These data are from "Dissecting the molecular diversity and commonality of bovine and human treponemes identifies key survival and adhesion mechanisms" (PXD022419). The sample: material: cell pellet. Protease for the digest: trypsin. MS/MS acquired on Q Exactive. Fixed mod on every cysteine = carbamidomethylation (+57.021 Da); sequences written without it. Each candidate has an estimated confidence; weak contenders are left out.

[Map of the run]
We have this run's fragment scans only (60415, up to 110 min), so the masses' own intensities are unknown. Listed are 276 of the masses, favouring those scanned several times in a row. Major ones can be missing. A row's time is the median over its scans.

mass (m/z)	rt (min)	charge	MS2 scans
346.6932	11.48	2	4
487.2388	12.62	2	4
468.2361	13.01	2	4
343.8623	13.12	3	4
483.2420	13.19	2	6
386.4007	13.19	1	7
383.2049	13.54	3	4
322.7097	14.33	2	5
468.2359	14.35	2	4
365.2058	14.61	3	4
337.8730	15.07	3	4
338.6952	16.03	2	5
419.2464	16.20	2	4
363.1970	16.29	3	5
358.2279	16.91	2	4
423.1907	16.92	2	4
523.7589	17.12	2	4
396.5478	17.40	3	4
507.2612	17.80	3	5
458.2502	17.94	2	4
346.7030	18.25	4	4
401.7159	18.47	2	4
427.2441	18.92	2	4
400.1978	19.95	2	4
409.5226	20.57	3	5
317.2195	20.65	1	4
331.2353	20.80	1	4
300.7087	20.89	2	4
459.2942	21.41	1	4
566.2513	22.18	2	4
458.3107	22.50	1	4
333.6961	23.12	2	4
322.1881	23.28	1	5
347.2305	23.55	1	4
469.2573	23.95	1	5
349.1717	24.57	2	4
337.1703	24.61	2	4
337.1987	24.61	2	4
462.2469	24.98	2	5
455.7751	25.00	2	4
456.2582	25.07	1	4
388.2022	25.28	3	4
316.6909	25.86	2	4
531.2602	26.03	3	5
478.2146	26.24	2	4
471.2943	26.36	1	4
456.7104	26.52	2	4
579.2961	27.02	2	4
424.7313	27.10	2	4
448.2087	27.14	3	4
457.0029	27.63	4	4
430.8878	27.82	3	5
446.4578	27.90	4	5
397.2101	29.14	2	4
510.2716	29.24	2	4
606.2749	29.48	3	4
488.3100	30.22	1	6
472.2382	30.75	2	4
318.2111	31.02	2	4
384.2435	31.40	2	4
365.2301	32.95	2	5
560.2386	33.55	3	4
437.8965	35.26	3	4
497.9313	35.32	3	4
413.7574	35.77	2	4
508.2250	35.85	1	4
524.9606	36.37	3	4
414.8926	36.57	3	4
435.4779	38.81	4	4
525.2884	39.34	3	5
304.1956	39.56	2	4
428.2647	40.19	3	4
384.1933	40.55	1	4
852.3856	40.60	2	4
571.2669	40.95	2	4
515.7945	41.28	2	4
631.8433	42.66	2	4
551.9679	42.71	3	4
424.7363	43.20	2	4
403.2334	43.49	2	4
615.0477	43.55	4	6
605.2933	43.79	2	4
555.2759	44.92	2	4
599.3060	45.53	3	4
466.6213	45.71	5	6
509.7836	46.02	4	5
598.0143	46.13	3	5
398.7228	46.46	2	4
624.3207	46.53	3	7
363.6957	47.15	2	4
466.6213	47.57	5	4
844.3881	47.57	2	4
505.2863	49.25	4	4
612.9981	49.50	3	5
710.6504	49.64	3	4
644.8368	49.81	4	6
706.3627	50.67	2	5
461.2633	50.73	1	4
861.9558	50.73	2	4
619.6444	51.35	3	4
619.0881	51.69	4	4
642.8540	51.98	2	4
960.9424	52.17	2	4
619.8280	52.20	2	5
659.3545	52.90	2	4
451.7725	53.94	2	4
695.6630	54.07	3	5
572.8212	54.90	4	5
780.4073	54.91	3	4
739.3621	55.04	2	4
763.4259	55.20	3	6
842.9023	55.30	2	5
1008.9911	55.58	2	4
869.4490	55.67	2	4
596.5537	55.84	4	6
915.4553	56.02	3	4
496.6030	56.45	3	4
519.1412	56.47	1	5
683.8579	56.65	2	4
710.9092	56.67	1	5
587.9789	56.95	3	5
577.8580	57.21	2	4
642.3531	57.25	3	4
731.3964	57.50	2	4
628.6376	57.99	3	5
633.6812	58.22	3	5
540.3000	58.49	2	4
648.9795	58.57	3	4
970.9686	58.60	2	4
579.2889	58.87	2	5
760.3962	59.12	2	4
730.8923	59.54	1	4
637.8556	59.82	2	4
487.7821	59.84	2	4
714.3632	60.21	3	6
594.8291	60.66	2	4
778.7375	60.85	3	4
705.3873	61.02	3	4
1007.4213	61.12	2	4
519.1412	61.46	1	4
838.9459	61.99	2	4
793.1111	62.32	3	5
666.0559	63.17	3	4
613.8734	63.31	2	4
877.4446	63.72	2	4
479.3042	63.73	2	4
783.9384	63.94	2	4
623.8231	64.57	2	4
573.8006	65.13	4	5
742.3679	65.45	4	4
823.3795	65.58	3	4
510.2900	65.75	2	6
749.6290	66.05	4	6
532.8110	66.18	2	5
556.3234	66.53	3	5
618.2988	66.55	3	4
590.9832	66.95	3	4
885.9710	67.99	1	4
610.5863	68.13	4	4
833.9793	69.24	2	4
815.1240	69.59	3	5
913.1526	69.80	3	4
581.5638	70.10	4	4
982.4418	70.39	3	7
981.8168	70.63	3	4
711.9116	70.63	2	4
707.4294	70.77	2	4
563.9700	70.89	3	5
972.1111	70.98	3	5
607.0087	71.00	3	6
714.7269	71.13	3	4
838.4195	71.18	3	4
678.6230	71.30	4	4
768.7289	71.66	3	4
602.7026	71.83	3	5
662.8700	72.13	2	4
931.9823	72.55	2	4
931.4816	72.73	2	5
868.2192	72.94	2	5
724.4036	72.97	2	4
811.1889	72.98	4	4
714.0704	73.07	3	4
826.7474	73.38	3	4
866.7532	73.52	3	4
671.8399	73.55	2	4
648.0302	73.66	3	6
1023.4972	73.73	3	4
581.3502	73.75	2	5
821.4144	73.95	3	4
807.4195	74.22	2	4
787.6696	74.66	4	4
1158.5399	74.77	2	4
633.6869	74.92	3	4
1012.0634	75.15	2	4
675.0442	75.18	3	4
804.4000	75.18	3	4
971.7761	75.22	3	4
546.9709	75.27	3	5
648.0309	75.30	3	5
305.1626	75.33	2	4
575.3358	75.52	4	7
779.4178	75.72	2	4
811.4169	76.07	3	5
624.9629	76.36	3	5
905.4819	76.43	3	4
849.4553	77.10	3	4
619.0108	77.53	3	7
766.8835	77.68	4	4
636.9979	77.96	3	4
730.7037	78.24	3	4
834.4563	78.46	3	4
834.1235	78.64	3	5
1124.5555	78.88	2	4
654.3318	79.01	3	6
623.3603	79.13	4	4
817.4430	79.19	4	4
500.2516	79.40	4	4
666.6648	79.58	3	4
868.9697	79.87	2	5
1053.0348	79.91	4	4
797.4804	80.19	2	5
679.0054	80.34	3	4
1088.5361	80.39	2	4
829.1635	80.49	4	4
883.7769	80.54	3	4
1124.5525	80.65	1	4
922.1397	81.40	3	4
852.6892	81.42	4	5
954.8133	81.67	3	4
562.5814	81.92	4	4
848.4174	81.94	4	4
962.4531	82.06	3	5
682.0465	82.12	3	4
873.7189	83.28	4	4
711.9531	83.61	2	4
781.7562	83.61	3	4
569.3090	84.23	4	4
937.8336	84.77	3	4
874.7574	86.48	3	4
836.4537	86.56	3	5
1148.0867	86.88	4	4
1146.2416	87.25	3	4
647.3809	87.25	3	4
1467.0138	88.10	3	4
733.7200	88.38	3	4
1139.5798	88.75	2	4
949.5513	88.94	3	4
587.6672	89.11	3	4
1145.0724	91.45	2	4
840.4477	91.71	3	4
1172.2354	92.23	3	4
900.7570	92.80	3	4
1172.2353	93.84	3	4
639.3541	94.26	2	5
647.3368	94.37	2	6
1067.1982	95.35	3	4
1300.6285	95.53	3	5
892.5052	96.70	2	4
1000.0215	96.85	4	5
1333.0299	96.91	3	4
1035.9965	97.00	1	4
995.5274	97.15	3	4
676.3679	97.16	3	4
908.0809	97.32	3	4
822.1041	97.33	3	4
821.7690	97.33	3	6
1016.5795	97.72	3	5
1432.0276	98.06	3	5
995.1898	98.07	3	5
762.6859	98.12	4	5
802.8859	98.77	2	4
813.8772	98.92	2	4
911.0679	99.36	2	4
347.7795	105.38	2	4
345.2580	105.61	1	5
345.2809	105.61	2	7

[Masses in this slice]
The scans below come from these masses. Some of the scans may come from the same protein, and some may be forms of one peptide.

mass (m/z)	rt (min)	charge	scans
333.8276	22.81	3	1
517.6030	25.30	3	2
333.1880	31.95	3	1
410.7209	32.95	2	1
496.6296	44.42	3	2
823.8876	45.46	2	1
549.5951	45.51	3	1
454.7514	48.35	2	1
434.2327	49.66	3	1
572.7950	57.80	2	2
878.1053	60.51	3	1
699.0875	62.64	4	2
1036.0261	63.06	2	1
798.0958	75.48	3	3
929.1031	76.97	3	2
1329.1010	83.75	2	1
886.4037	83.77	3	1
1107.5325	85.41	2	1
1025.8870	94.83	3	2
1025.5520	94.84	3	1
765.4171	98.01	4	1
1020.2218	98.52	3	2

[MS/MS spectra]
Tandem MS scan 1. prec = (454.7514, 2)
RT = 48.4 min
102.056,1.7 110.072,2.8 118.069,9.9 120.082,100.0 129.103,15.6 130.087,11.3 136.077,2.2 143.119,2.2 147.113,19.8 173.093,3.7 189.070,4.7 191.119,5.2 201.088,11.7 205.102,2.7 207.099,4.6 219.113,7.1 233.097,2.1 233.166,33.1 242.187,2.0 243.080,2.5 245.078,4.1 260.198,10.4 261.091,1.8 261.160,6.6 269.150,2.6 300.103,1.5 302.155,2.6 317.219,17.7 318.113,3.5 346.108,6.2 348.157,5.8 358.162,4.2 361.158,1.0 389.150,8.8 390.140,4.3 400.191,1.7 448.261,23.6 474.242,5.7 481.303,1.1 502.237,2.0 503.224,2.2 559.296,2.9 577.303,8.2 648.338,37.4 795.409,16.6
Match: LFAEMGLK
Assignment confidence: confident
Source protein: 6-phospho-beta-glucosidase (bglA, A0A0B7GVP2, Treponema phagedenis)
Fragment assignments: 102.056 = Imm-E, 120.082 = Imm-F, 129.103 = y1-18, 130.087 = y1-17, 147.113 = y1, 173.093 = internal AE-28, 189.070 = internal MG, 191.119 = internal FA-28, 201.088 = internal AE, 219.113 = internal FA, 233.097 = internal EM-28, 233.166 = a2, 242.187 = y2-18, 243.080 = internal EM-18, 260.198 = y2, 261.091 = internal EM, 261.160 = b2, 300.103 = internal EMG-18, 302.155 = internal MGL, 317.219 = y3, 318.113 = internal EMG, 348.157 = internal FAE, 389.150 = internal AEMG, 448.261 = y4, 559.296 = y5-18, 577.303 = y5, 648.338 = y6, 795.409 = y7

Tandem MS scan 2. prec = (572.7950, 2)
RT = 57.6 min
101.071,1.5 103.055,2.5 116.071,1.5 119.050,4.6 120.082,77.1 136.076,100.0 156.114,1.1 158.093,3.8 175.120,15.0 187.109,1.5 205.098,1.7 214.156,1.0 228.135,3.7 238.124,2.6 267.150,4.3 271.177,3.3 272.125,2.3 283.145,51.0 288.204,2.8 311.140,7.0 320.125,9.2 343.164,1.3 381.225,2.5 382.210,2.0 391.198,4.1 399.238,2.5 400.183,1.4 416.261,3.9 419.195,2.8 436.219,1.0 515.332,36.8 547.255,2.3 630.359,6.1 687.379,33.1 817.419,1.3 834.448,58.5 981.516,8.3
Match: YFFGDVQIR
Assignment confidence: confident
Source protein: 6-phospho-beta-glucosidase (bglA, A0A0B7GVP2, Treponema phagedenis)
Fragment assignments: 101.071 = Imm-Q, 120.082 = Imm-F, 136.076 = Imm-Y, 158.093 = y1-17, 175.120 = y1, 205.098 = internal FG, 228.135 = internal VQ, 271.177 = y2-17, 272.125 = internal GDV, 283.145 = a2, 288.204 = y2, 311.140 = b2, 320.125 = internal FGD, 343.164 = internal DVQ, 399.238 = y3-17, 400.183 = internal GDVQ, 416.261 = y3, 419.195 = internal FGDV, 515.332 = y4, 630.359 = y5, 687.379 = y6, 817.419 = y7-17, 834.448 = y7, 981.516 = y8

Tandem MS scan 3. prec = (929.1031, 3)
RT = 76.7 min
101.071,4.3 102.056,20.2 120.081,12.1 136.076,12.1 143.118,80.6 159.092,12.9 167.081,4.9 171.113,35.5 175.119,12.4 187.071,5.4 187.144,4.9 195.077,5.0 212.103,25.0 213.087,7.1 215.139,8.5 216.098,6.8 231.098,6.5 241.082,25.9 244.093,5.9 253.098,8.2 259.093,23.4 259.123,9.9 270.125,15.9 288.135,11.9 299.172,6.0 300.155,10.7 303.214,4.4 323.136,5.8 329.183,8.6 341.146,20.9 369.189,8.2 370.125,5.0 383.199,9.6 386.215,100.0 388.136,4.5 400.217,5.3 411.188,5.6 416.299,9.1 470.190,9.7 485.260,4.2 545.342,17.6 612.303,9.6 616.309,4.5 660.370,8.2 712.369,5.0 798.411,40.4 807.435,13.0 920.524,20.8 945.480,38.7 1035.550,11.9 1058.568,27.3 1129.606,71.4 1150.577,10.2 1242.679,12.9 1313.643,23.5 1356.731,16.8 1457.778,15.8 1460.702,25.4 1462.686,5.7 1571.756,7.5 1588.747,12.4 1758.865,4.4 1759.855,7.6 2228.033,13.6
Match: GIEEEPNEEGLQFYDDLFDELRK
Assignment confidence: confident
Source protein: 6-phospho-beta-glucosidase (bglA, A0A0B7GVP2, Treponema phagedenis)
Fragment assignments: 101.071 = Imm-Q, 102.056 = Imm-E, 120.081 = Imm-F, 136.076 = Imm-Y, 143.118 = a2, 171.113 = b2, 299.172 = internal GLQ, 300.155 = b3, 303.214 = y2, 323.136 = internal EPN-18, 341.146 = internal EPN, 370.125 = internal EEE-18, 388.136 = internal EEE, 411.188 = b4-18, 416.299 = y3, 470.190 = internal EEPN, 545.342 = y4, 660.370 = y5, 807.435 = y6, 920.524 = y7, 1035.550 = y8, 1150.577 = y9, 1313.643 = y10, 1460.702 = y11, 1571.756 = y12-17, 1588.747 = y12, 1758.865 = y14, 1759.855 = y14+i, 2228.033 = y18
Further peaks fit a co-eluting peptide: WTITNIAIFPISDPNR, charge 2, m/z 929.50; its peaks: 175.119 = y1, 288.135 = b2, 386.215 = y3, 616.309 = b5, 798.411 = y7, 945.480 = y8, 1058.568 = y9, 1129.606 = y10, 1242.679 = y11, 1356.731 = y12, 1457.778 = y13

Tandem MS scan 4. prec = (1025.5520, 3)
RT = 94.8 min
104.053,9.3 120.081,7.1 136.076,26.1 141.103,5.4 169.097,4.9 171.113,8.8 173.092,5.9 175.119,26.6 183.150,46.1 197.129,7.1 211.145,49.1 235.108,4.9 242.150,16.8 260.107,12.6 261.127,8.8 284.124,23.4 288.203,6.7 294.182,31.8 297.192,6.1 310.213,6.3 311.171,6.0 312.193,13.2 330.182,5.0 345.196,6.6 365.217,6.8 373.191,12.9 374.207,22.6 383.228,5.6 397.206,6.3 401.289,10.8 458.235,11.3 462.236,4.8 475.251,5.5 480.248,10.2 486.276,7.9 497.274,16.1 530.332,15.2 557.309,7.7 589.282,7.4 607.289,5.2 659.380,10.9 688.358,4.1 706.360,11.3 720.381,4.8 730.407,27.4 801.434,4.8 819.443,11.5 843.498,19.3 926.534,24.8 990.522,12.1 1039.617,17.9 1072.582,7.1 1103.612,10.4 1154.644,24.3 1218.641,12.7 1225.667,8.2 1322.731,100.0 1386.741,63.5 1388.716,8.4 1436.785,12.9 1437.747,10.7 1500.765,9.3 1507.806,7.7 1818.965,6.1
Match: IGAMLSFVPIYPLTANPADIM[Oxidation]LAEELIR
Assignment confidence: confident
Source protein: 6-phospho-beta-glucosidase (bglA, A0A0B7GVP2, Treponema phagedenis)
Fragment assignments: 104.053 = Imm-M, 120.081 = Imm-F, 136.076 = Imm-Y, 171.113 = b2, 175.119 = y1, 242.150 = b3, 260.107 = internal GAM, 284.124 = internal PAD, 288.203 = y2, 294.182 = internal PLT-18, 310.213 = internal VPI, 312.193 = internal PLT, 345.196 = a4, 373.191 = b4, 374.207 = internal PIY, 383.228 = internal PLTA, 397.206 = internal PADI, 401.289 = y3, 486.276 = b5, 497.274 = internal PLTAN, 530.332 = y4, 659.380 = y5, 720.381 = b7, 730.407 = y6, 801.434 = b8-18, 819.443 = b8, 843.498 = y7, 926.534 = y8-64, 990.522 = y8, 1039.617 = y9-64, 1103.612 = y9, 1154.644 = y10-64, 1218.641 = y10, 1322.731 = y12-64, 1386.741 = y12, 1436.785 = y13-64, 1500.765 = y13, 1507.806 = y14-64

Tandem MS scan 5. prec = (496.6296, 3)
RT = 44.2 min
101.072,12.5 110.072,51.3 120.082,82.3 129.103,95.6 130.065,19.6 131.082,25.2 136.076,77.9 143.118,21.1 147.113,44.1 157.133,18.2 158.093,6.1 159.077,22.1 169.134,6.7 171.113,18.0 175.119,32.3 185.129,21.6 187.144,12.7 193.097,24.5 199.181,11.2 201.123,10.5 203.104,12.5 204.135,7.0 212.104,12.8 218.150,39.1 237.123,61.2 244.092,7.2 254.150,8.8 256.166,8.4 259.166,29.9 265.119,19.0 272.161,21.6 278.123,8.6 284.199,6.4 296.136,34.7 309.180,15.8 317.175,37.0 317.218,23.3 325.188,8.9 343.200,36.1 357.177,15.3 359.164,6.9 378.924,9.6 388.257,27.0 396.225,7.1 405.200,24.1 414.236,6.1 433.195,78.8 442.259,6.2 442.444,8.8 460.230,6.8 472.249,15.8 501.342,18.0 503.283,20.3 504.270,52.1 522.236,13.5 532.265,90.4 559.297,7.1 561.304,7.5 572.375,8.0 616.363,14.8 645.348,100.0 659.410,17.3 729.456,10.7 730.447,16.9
Match: SAHHVLLASALAVAK
Assignment confidence: confident
Source protein: 6-phospho-beta-glucosidase (bglA, A0A0B7GVP2, Treponema phagedenis)
Fragment assignments: 110.072 = Imm-H, 129.103 = y1-18, 131.082 = a2, 147.113 = y1, 159.077 = b2, 201.123 = y2-17, 218.150 = y2, 254.150 = internal LAS-18, 256.166 = internal ALA, 272.161 = internal LAS, 278.123 = b3-18, 284.199 = internal LAV, 296.136 = b3, 317.218 = y3, 343.200 = internal LASA, 388.257 = y4, 405.200 = a4, 433.195 = b4, 501.342 = y5, 504.270 = a5, 532.265 = b5, 572.375 = y6, 645.348 = b6, 659.410 = y7, 730.447 = y8

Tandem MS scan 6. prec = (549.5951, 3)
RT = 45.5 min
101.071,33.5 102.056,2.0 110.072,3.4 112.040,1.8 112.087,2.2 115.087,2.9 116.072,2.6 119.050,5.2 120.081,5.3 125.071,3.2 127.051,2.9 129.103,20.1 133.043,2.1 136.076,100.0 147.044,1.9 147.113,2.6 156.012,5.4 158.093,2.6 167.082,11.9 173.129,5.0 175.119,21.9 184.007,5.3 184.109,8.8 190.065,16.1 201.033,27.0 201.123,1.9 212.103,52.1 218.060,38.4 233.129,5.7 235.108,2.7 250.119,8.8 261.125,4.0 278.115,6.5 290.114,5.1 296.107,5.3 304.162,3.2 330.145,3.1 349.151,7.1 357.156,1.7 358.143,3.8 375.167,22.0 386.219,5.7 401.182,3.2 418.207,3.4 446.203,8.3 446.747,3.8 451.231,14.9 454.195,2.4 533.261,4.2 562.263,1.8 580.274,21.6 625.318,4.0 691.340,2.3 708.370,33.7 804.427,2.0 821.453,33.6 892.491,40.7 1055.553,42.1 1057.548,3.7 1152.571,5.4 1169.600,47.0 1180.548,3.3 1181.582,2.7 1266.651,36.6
Match: GCYPNYALKEFER
Assignment confidence: confident
Source protein: 6-phospho-beta-glucosidase (bglA, A0A0B7GVP2, Treponema phagedenis)
Fragment assignments: 102.056 = Imm-E, 112.087 = Imm-R-17, 120.081 = Imm-F, 133.043 = Imm-C(cam), 136.076 = Imm-Y, 158.093 = y1-17, 175.119 = y1, 184.109 = internal PN-28, 190.065 = a2, 212.103 = internal PN, 218.060 = b2, 233.129 = internal YP-28, 235.108 = internal YA, 250.119 = internal NY-28, 261.125 = internal YP, 278.115 = internal NY, 304.162 = y2, 349.151 = internal NYA, 375.167 = internal YPN, 446.203 = internal PNYA, 446.747 = y7^2, 451.231 = y3, 562.263 = y4-18, 580.274 = y4, 625.318 = y10-17^2, 691.340 = y5-17, 708.370 = y5, 804.427 = y6-17, 821.453 = y6, 892.491 = y7, 1055.553 = y8, 1152.571 = y9-17, 1169.600 = y9, 1266.651 = y10

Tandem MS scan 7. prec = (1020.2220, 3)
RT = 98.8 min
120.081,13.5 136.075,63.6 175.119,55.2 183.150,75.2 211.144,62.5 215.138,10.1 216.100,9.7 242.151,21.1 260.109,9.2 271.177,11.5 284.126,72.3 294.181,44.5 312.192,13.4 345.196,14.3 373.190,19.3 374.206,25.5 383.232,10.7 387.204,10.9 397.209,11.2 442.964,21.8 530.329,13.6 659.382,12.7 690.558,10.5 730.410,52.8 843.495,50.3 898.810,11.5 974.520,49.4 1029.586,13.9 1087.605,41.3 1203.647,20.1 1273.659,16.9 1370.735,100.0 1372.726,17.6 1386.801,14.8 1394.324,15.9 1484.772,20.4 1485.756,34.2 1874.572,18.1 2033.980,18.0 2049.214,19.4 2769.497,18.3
Against scan 4, the neutral mass is about 15.99 Da lighter. Shared peaks include that scan's b3, b4, y1, y4, y5, y6 and y7. Shifted by that mass: that scan's y8 to 974.520, y9 to 1087.605, y12 to 1370.735, y13 to 1484.772.
Match: IGAMLSFVPIYPLTANPADIMLAEELIR
Assignment confidence: fairly confident
Source protein: 6-phospho-beta-glucosidase (bglA, A0A0B7GVP2, Treponema phagedenis)
Fragment assignments: 120.081 = Imm-F, 136.075 = Imm-Y, 175.119 = y1, 183.150 = internal PI-28, 211.144 = internal PI, 215.138 = internal LT, 242.151 = b3, 260.109 = internal GAM, 271.177 = y2-17, 284.126 = internal PAD, 294.181 = internal PLT-18, 312.192 = internal PLT, 345.196 = a4, 373.190 = b4, 374.206 = internal PIY, 383.232 = internal PLTA, 397.209 = internal PADI, 530.329 = y4, 659.382 = y5, 730.410 = y6, 843.495 = y7, 974.520 = y8, 1029.586 = b10, 1087.605 = y9, 1273.659 = y11, 1370.735 = y12, 1484.772 = y13

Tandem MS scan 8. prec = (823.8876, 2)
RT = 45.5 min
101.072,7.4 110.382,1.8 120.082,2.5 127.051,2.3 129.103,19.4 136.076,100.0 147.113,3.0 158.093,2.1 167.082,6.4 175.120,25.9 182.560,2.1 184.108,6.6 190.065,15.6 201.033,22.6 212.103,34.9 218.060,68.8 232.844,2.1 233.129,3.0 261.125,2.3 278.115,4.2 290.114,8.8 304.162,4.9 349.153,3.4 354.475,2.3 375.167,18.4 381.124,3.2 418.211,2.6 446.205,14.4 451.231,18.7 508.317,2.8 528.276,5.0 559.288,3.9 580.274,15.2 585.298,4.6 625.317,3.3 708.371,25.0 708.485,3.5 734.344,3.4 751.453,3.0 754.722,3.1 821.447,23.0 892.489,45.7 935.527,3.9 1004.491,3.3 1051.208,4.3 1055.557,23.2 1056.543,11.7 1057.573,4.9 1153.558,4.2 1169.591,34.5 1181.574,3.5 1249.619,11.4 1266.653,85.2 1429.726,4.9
The same neutral mass as scan 6, in a different charge state and at about the same time. Shared peaks include that scan's y3, y4, y5, y6, y7, y8, y9 and y10.
Match: GCYPNYALKEFER
Assignment confidence: confident
Source protein: 6-phospho-beta-glucosidase (bglA, A0A0B7GVP2, Treponema phagedenis)
Fragment assignments: 120.082 = Imm-F, 136.076 = Imm-Y, 158.093 = y1-17, 175.120 = y1, 184.108 = internal PN-28, 190.065 = a2, 212.103 = internal PN, 218.060 = b2, 233.129 = internal YP-28, 261.125 = internal YP, 278.115 = internal NY, 304.162 = y2, 349.153 = internal NYA, 375.167 = internal YPN, 381.124 = b3, 446.205 = internal PNYA, 451.231 = y3, 528.276 = y8^2, 559.288 = internal PNYAL, 580.274 = y4, 585.298 = y9^2, 625.317 = y10-17^2, 708.371 = y5, 821.447 = y6, 892.489 = y7, 1055.557 = y8, 1169.591 = y9, 1249.619 = y10-17, 1266.653 = y10, 1429.726 = y11

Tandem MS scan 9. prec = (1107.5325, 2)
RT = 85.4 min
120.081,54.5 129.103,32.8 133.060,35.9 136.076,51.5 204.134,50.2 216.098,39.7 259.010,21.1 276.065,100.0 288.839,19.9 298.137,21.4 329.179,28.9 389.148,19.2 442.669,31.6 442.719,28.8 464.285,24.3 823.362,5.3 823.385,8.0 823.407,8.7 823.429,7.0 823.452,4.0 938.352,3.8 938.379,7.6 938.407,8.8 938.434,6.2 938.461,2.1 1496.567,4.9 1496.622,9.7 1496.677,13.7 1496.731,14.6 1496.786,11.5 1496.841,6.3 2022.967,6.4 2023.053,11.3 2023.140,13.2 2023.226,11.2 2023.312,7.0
Match: not identified

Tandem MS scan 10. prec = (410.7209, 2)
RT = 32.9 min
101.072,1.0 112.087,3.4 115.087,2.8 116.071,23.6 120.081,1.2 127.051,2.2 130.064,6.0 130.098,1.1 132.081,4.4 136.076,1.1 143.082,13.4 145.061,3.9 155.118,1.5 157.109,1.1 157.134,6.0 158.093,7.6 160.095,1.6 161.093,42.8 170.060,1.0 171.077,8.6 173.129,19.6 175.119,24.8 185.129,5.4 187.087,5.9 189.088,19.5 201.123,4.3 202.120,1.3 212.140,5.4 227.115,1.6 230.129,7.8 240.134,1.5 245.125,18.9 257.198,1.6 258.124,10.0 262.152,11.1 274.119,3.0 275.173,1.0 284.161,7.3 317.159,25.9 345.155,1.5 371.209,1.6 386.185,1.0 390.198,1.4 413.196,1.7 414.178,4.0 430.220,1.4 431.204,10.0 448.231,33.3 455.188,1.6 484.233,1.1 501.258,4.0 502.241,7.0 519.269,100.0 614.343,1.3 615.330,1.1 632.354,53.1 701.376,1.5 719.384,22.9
Match: TSIAWSR
Assignment confidence: confident
Source protein: 6-phospho-beta-glucosidase (bglA, A0A0B7GVP2, Treponema phagedenis)
Fragment assignments: 112.087 = Imm-R-17, 157.109 = y1-18, 157.134 = internal IA-28, 158.093 = y1-17, 161.093 = a2, 171.077 = b2-18, 173.129 = internal SI-28, 175.119 = y1, 185.129 = internal IA, 189.088 = b2, 201.123 = internal SI, 230.129 = internal AW-28, 245.125 = y2-17, 258.124 = internal AW, 262.152 = y2, 274.119 = internal WS, 284.161 = b3-18, 345.155 = internal AWS, 371.209 = internal IAW, 430.220 = y3-18, 431.204 = y3-17, 448.231 = y3, 501.258 = y4-18, 502.241 = y4-17, 519.269 = y4, 614.343 = y5-18, 615.330 = y5-17, 632.354 = y5, 701.376 = y6-18, 719.384 = y6

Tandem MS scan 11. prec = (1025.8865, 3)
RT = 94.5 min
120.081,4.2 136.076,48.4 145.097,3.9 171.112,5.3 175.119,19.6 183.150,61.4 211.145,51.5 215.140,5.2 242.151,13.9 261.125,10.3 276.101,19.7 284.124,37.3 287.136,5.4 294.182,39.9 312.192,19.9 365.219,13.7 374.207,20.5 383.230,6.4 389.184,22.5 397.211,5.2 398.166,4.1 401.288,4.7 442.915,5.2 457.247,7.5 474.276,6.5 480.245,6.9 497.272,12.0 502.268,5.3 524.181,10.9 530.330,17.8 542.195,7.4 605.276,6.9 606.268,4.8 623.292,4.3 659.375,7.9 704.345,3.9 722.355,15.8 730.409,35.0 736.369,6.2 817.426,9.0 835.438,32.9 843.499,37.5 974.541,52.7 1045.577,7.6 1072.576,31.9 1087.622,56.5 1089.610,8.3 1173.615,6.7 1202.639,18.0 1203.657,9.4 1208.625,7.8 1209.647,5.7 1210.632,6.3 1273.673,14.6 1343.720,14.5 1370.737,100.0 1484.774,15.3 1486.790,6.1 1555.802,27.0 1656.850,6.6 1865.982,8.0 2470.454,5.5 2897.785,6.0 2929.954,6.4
Match: IGAM[Oxidation]LSFVPIYPLTANPADIMLAEELIR via the M+1 peak
Assignment confidence: confident
Source protein: 6-phospho-beta-glucosidase (bglA, A0A0B7GVP2, Treponema phagedenis)
Fragment assignments: 120.081 = Imm-F, 136.076 = Imm-Y, 171.112 = b2, 175.119 = y1, 183.150 = internal PI-28, 211.145 = internal PI, 215.140 = internal LT, 242.151 = b3, 261.125 = internal M[Oxidation]L, 276.101 = internal GAM[Oxidation], 284.124 = internal PAD, 287.136 = internal TAN, 294.182 = internal PLT-18, 312.192 = internal PLT, 374.207 = internal PIY, 383.230 = internal PLTA, 389.184 = b4, 397.211 = internal PADI, 398.166 = internal NPAD, 401.288 = y3, 474.276 = a5, 497.272 = internal PLTAN, 502.268 = b5, 530.330 = y4, 659.375 = y5, 730.409 = y6, 736.369 = b7, 817.426 = b8-18, 835.438 = b8, 843.499 = y7, 974.541 = y8, 1045.577 = b10, 1087.622 = y9, 1202.639 = y10, 1208.625 = b11, 1273.673 = y11, 1343.720 = y24^2, 1370.737 = y12, 1484.774 = y13, 1555.802 = y14, 1656.850 = y15

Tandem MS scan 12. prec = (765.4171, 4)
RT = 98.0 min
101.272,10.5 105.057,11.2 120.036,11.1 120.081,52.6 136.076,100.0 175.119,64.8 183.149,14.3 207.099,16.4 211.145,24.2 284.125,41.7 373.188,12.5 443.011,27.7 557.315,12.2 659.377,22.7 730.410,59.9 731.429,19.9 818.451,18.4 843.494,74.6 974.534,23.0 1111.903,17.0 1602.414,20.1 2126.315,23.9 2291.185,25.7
The same neutral mass as scan 7, in a different charge state. The peaks in common include scan 7's b4, y1, y5, y6, y7 and y8.
Match: IGAMLSFVPIYPLTANPADIMLAEELIR
Assignment confidence: tentative
Source protein: 6-phospho-beta-glucosidase (bglA, A0A0B7GVP2, Treponema phagedenis), if the peptide is right
Fragment assignments: 120.081 = Imm-F, 136.076 = Imm-Y, 175.119 = y1, 183.149 = internal PI-28, 211.145 = internal PI, 284.125 = internal PAD, 373.188 = b4, 659.377 = y5, 730.410 = y6, 843.494 = y7, 974.534 = y8

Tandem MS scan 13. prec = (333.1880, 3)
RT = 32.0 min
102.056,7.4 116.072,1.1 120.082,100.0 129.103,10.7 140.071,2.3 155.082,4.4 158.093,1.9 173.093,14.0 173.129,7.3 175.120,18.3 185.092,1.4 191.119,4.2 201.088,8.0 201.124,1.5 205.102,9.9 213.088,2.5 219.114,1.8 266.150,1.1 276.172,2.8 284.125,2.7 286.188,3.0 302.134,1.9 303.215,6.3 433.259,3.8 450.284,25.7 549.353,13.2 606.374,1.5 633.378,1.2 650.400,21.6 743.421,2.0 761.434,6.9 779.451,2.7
Match: FAETVFKR
Assignment confidence: confident
Source protein: 6-phospho-beta-glucosidase (bglA, A0A0B7GVP2, Treponema phagedenis)
Fragment assignments: 102.056 = Imm-E, 120.082 = Imm-F, 158.093 = y1-17, 173.093 = internal AE-28, 173.129 = internal TV-28, 175.120 = y1, 191.119 = a2, 201.088 = internal AE, 201.124 = internal TV, 219.114 = b2, 276.172 = internal FK, 284.125 = internal AET-18, 286.188 = y2-17, 302.134 = internal AET, 303.215 = y2, 433.259 = y3-17, 450.284 = y3, 549.353 = y4, 633.378 = y5-17, 650.400 = y5, 761.434 = y6-18, 779.451 = y6

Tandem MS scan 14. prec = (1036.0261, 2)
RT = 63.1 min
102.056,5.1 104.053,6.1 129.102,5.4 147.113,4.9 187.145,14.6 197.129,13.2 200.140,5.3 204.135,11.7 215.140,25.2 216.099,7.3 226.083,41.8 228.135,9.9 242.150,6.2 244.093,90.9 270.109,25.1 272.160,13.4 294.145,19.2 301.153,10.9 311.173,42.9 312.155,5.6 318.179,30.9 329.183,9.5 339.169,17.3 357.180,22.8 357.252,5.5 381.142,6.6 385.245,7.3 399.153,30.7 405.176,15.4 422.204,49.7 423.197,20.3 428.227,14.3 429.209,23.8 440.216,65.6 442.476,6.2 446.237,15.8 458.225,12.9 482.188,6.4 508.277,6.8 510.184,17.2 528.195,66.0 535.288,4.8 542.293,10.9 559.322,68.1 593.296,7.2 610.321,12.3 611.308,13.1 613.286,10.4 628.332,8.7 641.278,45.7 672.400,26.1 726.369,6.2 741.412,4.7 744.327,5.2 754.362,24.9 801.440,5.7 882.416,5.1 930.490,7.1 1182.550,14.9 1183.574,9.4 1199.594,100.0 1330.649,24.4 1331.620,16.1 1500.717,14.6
Match: ENITIGIMPGDEEILQNGK
Assignment confidence: confident
Source protein: 6-phospho-beta-glucosidase (bglA, A0A0B7GVP2, Treponema phagedenis)
Fragment assignments: 102.056 = a1, 104.053 = Imm-M, 129.102 = y1-18, 147.113 = y1, 187.145 = internal IT-28, 197.129 = internal IT-18, 200.140 = internal NI-28, 204.135 = y2, 215.140 = internal IT, 216.099 = a2, 226.083 = b2-18, 228.135 = internal NI, 242.150 = internal LQ, 244.093 = b2, 270.109 = internal PGD, 272.160 = internal TIG, 301.153 = y3-17, 318.179 = y3, 329.183 = a3, 339.169 = b3-18, 357.180 = b3, 385.245 = internal ITIG, 399.153 = internal PGDE, 428.227 = y4-18, 429.209 = y4-17, 440.216 = b4-18, 446.237 = y4, 458.225 = b4, 528.195 = internal PGDEE, 542.293 = y5-17, 559.322 = y5, 610.321 = b6-18, 611.308 = b6-17, 628.332 = b6, 641.278 = internal PGDEEI, 672.400 = y6, 741.412 = b7, 801.440 = y7, 930.490 = y8, 1182.550 = y11-17, 1199.594 = y11, 1330.649 = y12

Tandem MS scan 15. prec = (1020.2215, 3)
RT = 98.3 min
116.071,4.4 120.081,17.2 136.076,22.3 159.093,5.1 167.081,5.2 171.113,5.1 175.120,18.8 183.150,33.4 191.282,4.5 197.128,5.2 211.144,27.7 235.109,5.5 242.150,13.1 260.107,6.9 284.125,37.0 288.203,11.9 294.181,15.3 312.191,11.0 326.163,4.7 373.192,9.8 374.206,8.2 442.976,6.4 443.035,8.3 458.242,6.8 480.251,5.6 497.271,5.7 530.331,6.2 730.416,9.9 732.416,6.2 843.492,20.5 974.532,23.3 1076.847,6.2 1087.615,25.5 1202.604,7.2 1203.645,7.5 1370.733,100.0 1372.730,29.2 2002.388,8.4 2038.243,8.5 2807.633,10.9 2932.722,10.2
The same precursor as scan 7 and at about the same time. Recurring here: scan 7's b4, y1, y4, y6, y7, y8, y9 and y12.
Match: IGAMLSFVPIYPLTANPADIMLAEELIR
Assignment confidence: fairly confident
Source protein: 6-phospho-beta-glucosidase (bglA, A0A0B7GVP2, Treponema phagedenis)
Fragment assignments: 120.081 = Imm-F, 136.076 = Imm-Y, 171.113 = b2, 175.120 = y1, 183.150 = internal PI-28, 197.128 = internal VP, 211.144 = internal PI, 235.109 = internal SF, 242.150 = b3, 260.107 = internal GAM, 284.125 = internal PAD, 288.203 = y2, 294.181 = internal PLT-18, 312.191 = internal PLT, 373.192 = b4, 374.206 = internal PIY, 497.271 = internal PLTAN, 530.331 = y4, 730.416 = y6, 843.492 = y7, 974.532 = y8, 1087.615 = y9, 1370.733 = y12

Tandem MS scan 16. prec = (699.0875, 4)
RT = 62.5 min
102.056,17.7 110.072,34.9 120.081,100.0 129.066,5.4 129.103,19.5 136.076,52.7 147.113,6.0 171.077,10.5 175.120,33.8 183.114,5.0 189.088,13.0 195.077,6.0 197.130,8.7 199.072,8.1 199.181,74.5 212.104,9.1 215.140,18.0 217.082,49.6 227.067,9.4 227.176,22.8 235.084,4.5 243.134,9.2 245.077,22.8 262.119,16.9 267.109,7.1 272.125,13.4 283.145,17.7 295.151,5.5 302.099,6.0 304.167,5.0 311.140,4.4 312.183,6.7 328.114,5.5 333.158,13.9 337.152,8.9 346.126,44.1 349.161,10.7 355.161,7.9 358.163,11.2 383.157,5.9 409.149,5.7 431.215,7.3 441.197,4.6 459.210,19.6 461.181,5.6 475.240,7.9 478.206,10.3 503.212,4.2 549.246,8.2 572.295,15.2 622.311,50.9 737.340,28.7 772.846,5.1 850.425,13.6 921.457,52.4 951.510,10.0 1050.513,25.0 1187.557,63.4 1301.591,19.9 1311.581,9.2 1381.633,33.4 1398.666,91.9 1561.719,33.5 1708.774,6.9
Match: IITDEIEDGVFYPNHEAIDFYHR
Assignment confidence: confident
Source protein: 6-phospho-beta-glucosidase (bglA, A0A0B7GVP2, Treponema phagedenis)
Fragment assignments: 102.056 = Imm-E, 110.072 = Imm-H, 120.081 = Imm-F, 136.076 = Imm-Y, 175.120 = y1, 189.088 = internal TD-28, 197.130 = internal IT-18, 199.072 = internal TD-18, 199.181 = a2, 212.104 = internal PN, 215.140 = internal IT, 217.082 = internal TD, 227.067 = internal DE-18, 227.176 = b2, 243.134 = internal EI, 245.077 = internal DE, 267.109 = internal HE, 272.125 = internal DGV, 283.145 = internal FY-28, 295.151 = y2-17, 302.099 = internal EDG, 304.167 = internal GVF, 311.140 = internal FY, 312.183 = y2, 328.114 = internal TDE-18, 346.126 = internal TDE, 349.161 = internal PNH, 358.163 = internal DEI, 459.210 = internal ITDE, 475.240 = y3, 478.206 = internal PNHE, 549.246 = internal PNHEA, 572.295 = b5, 622.311 = y4, 737.340 = y5, 772.846 = y12-17^2, 850.425 = y6, 921.457 = y7, 1050.513 = y8, 1187.557 = y9, 1301.591 = y10, 1381.633 = y11-17, 1398.666 = y11, 1561.719 = y12, 1708.774 = y13

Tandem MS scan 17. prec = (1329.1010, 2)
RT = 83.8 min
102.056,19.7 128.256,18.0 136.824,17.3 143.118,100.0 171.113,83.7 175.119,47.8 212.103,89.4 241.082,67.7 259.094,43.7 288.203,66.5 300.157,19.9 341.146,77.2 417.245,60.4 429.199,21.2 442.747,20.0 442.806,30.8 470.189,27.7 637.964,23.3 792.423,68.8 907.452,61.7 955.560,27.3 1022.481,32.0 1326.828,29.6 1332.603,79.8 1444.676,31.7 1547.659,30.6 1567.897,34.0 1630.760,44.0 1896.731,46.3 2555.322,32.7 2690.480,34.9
Against scan 3, this peptide measures about 128.10 Da lighter. The peaks in common include scan 3's b2 and b3. Moved by the same mass: scan 3's y2 to 175.119 (y1 here), y3 to 288.203 (y2 here), y4 to 417.245 (y3 here), y7 to 792.423 (y6 here), y8 to 907.452 (y7 here).
Match: GIEEEPNEEGLQFYDDLFDELR
Assignment confidence: confident
Source protein: 6-phospho-beta-glucosidase (bglA, A0A0B7GVP2, Treponema phagedenis)
Fragment assignments: 102.056 = Imm-E, 143.118 = a2, 171.113 = b2, 175.119 = y1, 212.103 = internal PN, 241.082 = internal EE-18, 259.094 = internal EE, 288.203 = y2, 300.157 = b3, 341.146 = internal EPN, 417.245 = y3, 429.199 = b4, 470.189 = internal EEPN, 792.423 = y6, 907.452 = y7, 1022.481 = y8, 1332.603 = y10, 1630.760 = y13

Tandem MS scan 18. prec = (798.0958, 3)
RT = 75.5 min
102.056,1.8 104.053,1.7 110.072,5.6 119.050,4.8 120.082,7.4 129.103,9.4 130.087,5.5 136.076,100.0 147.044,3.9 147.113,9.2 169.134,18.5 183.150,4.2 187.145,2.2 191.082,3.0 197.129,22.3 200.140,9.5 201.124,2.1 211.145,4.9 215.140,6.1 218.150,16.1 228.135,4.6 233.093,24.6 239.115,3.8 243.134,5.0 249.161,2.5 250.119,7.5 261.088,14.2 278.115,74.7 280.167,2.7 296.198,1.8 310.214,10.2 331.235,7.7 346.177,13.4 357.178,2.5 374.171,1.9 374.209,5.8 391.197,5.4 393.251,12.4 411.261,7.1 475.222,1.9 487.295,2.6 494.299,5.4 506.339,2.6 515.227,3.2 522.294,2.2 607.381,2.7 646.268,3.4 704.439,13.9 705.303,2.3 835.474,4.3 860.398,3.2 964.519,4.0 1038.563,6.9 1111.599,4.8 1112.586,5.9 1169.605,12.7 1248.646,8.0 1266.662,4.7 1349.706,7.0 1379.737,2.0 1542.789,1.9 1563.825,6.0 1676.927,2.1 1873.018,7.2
Match: YNIEPVITITHFEMPLYLAK
Assignment confidence: confident
Source protein: 6-phospho-beta-glucosidase (bglA, A0A0B7GVP2, Treponema phagedenis)
Fragment assignments: 102.056 = Imm-E, 104.053 = Imm-M, 110.072 = Imm-H, 120.082 = Imm-F, 129.103 = y1-18, 130.087 = y1-17, 136.076 = Imm-Y, 147.113 = y1, 169.134 = internal PV-28, 183.150 = internal PL-28, 187.145 = internal IT-28, 197.129 = internal PV, 200.140 = y2-18, 201.124 = y2-17, 211.145 = internal PL, 215.140 = internal IT, 218.150 = y2, 228.135 = internal NI, 239.115 = internal TH, 243.134 = internal IE, 250.119 = a2, 261.088 = b2-17, 278.115 = b2, 310.214 = internal PVI, 331.235 = y3, 357.178 = internal NIE, 374.171 = b3-17, 374.209 = internal PLY, 391.197 = b3, 411.261 = internal PVIT, 487.295 = internal PLYL, 494.299 = y4, 515.227 = internal THFE, 607.381 = y5, 704.439 = y6, 835.474 = y7, 964.519 = y8, 1111.599 = y9, 1248.646 = y10, 1349.706 = y11, 1563.825 = y13, 1676.927 = y14, 1873.018 = y16

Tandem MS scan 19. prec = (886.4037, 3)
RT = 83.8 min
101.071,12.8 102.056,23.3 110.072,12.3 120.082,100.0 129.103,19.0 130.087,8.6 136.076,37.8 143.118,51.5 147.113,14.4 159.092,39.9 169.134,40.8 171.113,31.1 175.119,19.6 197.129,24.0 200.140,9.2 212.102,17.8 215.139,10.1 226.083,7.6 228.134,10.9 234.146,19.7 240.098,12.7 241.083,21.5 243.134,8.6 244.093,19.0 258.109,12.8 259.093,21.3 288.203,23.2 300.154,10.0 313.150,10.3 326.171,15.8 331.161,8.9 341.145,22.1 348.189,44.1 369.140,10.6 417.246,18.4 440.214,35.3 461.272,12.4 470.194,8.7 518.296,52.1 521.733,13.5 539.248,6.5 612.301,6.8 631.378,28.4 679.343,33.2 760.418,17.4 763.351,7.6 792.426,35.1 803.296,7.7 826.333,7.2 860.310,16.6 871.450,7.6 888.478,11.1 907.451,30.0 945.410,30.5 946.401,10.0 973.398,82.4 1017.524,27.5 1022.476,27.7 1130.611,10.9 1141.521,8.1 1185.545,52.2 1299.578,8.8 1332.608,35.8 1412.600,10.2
Same neutral mass as scan 17, at another charge and at about the same time. The peaks in common include that scan's b3, y1, y2, y3, y6, y7, y8 and y10.
Match: GIEEEPNEEGLQFYDDLFDELR
Assignment confidence: confident
Source protein: 6-phospho-beta-glucosidase (bglA, A0A0B7GVP2, Treponema phagedenis)
Fragment assignments: 101.071 = Imm-Q, 102.056 = Imm-E, 120.082 = Imm-F, 136.076 = Imm-Y, 143.118 = a2, 171.113 = b2, 175.119 = y1, 288.203 = y2, 300.154 = b3, 341.145 = internal EPN, 417.246 = y3, 679.343 = y5, 792.426 = y6, 907.451 = y7, 1022.476 = y8, 1185.545 = y9, 1332.608 = y10

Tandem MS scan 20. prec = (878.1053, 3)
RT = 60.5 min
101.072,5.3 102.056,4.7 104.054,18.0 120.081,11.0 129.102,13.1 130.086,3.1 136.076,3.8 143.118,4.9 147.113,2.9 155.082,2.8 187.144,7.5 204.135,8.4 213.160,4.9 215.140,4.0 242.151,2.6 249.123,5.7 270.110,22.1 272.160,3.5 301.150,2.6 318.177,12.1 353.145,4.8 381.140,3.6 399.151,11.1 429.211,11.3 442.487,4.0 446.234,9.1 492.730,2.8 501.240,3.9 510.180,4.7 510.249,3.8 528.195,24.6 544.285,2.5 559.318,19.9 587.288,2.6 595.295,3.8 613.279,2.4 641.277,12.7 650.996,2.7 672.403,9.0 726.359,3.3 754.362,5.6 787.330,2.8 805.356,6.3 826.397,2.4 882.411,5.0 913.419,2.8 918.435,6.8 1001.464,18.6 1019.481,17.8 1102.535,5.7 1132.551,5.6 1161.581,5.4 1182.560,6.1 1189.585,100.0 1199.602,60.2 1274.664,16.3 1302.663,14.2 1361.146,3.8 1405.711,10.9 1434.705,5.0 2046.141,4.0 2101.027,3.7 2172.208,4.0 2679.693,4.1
Against scan 14, the neutral mass is about 561.26 Da heavier. Recurring here: scan 14's y1, y2, y3, y4, y5, y6 and y11. Shifted by that mass: that scan's b2 to 805.356 (b6 here), b3 to 918.435 (b7 here), b4 to 1019.481 (b8 here), b6 to 1189.585 (b10 here), b7 to 1302.663 (b11 here).
Match: EFERENITIGIMPGDEEILQNGK
Assignment confidence: confident
Source protein: 6-phospho-beta-glucosidase (bglA, A0A0B7GVP2, Treponema phagedenis)
Fragment assignments: 101.072 = Imm-Q, 102.056 = a1, 104.054 = Imm-M, 120.081 = Imm-F, 129.102 = y1-18, 130.086 = y1-17, 147.113 = y1, 155.082 = internal PG, 187.144 = internal IT-28, 204.135 = y2, 215.140 = internal IT, 242.151 = internal LQ, 249.123 = a2, 270.110 = internal PGD, 272.160 = internal TIG, 301.150 = y3-17, 318.177 = y3, 399.151 = internal PGDE, 429.211 = y4-17, 446.234 = y4, 501.240 = b8-18^2, 510.249 = b8^2, 528.195 = internal PGDEE, 559.318 = y5, 595.295 = b10^2, 641.277 = internal PGDEEI, 672.403 = y6, 787.330 = b6-18, 805.356 = b6, 918.435 = b7, 1001.464 = b8-18, 1019.481 = b8, 1102.535 = y10, 1132.551 = b9, 1182.560 = y11-17, 1189.585 = b10, 1199.602 = y11, 1302.663 = b11

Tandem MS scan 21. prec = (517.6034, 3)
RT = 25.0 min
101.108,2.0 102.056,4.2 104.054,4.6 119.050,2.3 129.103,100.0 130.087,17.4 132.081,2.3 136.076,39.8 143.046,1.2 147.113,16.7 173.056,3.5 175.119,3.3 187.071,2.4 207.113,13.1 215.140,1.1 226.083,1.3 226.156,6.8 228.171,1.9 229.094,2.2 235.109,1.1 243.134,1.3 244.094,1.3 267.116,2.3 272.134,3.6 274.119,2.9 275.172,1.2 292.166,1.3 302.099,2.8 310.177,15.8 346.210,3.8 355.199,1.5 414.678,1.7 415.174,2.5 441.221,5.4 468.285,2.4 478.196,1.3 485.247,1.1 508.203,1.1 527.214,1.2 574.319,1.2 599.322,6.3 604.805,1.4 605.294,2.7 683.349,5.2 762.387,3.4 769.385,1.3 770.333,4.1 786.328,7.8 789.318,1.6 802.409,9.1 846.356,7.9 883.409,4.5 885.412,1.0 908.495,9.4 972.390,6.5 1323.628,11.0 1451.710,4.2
Match: VKDGENPKEIMYK
Assignment confidence: confident
Source protein: 6-phospho-beta-glucosidase (bglA, A0A0B7GVP2, Treponema phagedenis)
Fragment assignments: 101.108 = Imm-K, 102.056 = Imm-E, 104.054 = Imm-M, 129.103 = y1-18, 130.087 = y1-17, 136.076 = Imm-Y, 147.113 = y1, 228.171 = b2, 292.166 = y2-18, 302.099 = internal DGE, 310.177 = y2, 355.199 = internal PKE, 441.221 = y3, 468.285 = internal PKEI, 599.322 = internal PKEIM, 604.805 = y10^2, 683.349 = y5, 762.387 = internal PKEIMY, 908.495 = y7, 1323.628 = y11, 1451.710 = y12

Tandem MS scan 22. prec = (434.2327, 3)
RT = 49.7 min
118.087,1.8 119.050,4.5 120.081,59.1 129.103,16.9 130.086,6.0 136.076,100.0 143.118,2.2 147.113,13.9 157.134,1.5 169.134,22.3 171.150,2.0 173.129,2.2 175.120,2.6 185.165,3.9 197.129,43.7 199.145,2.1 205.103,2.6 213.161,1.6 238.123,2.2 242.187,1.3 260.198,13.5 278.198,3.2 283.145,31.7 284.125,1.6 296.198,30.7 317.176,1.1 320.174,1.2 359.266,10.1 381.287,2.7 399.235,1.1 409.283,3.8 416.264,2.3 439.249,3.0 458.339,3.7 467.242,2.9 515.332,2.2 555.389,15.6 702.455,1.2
Compared with scan 2, the neutral mass is about 156.10 Da heavier. The peaks in common include scan 2's y1, y3 and y4. Shifted by that mass: scan 2's b2 to 467.242 (b3 here).
Match: RYFFGDVQIR
Assignment confidence: confident
Source protein: 6-phospho-beta-glucosidase (bglA, A0A0B7GVP2, Treponema phagedenis)
Fragment assignments: 120.081 = Imm-F, 136.076 = Imm-Y, 175.120 = y1, 320.174 = b2, 399.235 = y3-17, 416.264 = y3, 439.249 = a3, 467.242 = b3, 515.332 = y4
Further peaks fit a co-eluting peptide: YFPVVLK, charge 2, m/z 433.26; its peaks: 147.113 = y1, 260.198 = y2, 359.266 = y3, 458.339 = y4, 555.389 = y5, 702.455 = y6

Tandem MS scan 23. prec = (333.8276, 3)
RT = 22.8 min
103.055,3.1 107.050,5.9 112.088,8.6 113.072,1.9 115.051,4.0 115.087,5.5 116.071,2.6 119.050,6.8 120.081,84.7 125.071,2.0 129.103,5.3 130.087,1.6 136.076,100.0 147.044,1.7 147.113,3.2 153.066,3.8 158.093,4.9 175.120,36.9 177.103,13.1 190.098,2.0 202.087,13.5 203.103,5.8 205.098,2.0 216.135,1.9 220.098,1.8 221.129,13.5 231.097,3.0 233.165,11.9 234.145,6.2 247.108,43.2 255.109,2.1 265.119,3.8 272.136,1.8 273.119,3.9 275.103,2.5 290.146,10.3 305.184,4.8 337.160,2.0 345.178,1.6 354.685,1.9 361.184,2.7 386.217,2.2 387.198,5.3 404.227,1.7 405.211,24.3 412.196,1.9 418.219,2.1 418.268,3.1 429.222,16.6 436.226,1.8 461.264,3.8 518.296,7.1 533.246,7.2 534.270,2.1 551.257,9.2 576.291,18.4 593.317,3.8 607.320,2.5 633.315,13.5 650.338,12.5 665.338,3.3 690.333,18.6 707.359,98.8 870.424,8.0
Match: EYGGFRDR
Assignment confidence: confident
Source protein: 6-phospho-beta-glucosidase (bglA, A0A0B7GVP2, Treponema phagedenis)
Fragment assignments: 112.088 = Imm-R-17, 115.051 = internal GG, 120.081 = Imm-F, 136.076 = Imm-Y, 158.093 = y1-17, 175.120 = y1, 177.103 = internal GF-28, 205.098 = internal GF, 265.119 = a2, 272.136 = y2-18, 273.119 = y2-17, 275.103 = b2-18, 290.146 = y2, 345.178 = y6-18^2, 418.219 = internal GGFR, 429.222 = y3-17, 576.291 = y4-17, 593.317 = y4, 633.315 = y5-17, 650.338 = y5, 690.333 = y6-17, 707.359 = y6, 870.424 = y7

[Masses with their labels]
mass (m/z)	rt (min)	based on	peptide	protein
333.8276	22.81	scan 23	EYGGFRDR	bglA
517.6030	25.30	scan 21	VKDGENPKEIMYK	bglA
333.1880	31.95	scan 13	FAETVFKR	bglA
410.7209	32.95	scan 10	TSIAWSR	bglA
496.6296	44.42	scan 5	SAHHVLLASALAVAK	bglA
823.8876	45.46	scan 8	GCYPNYALKEFER	bglA
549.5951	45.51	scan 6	GCYPNYALKEFER	bglA
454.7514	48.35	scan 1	LFAEMGLK	bglA
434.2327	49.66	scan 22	RYFFGDVQIR	bglA
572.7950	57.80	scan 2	YFFGDVQIR	bglA
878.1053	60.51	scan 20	EFERENITIGIMPGDEEILQNGK	bglA
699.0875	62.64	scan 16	IITDEIEDGVFYPNHEAIDFYHR	bglA
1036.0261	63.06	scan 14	ENITIGIMPGDEEILQNGK	bglA
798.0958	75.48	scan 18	YNIEPVITITHFEMPLYLAK	bglA
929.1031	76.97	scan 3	GIEEEPNEEGLQFYDDLFDELRK	bglA
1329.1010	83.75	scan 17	GIEEEPNEEGLQFYDDLFDELR	bglA
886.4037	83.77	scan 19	GIEEEPNEEGLQFYDDLFDELR	bglA
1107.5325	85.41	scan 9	no label	-
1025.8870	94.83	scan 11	IGAM[Oxidation]LSFVPIYPLTANPADIMLAEELIR via the M+1 peak	bglA
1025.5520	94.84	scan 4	IGAMLSFVPIYPLTANPADIM[Oxidation]LAEELIR	bglA
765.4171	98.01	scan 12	IGAMLSFVPIYPLTANPADIMLAEELIR (uncertain)	bglA, if the peptide is right
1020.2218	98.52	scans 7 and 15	IGAMLSFVPIYPLTANPADIMLAEELIR	bglA

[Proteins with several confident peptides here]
- Scans 1, 2, 3, 4, 5, 6, 7, 8, 10, 11, 13, 14, 15, 16, 17, 18, 19, 20, 21, 22 and 23: 16 peptides of 6-phospho-beta-glucosidase (bglA, A0A0B7GVP2, Treponema phagedenis). These scans cover residues 43-65, 72-79, 83-89, 94-144, 153-160, 194-221, 231-258 and 260-301 of its 477 residues. Scan 12 may belong here too.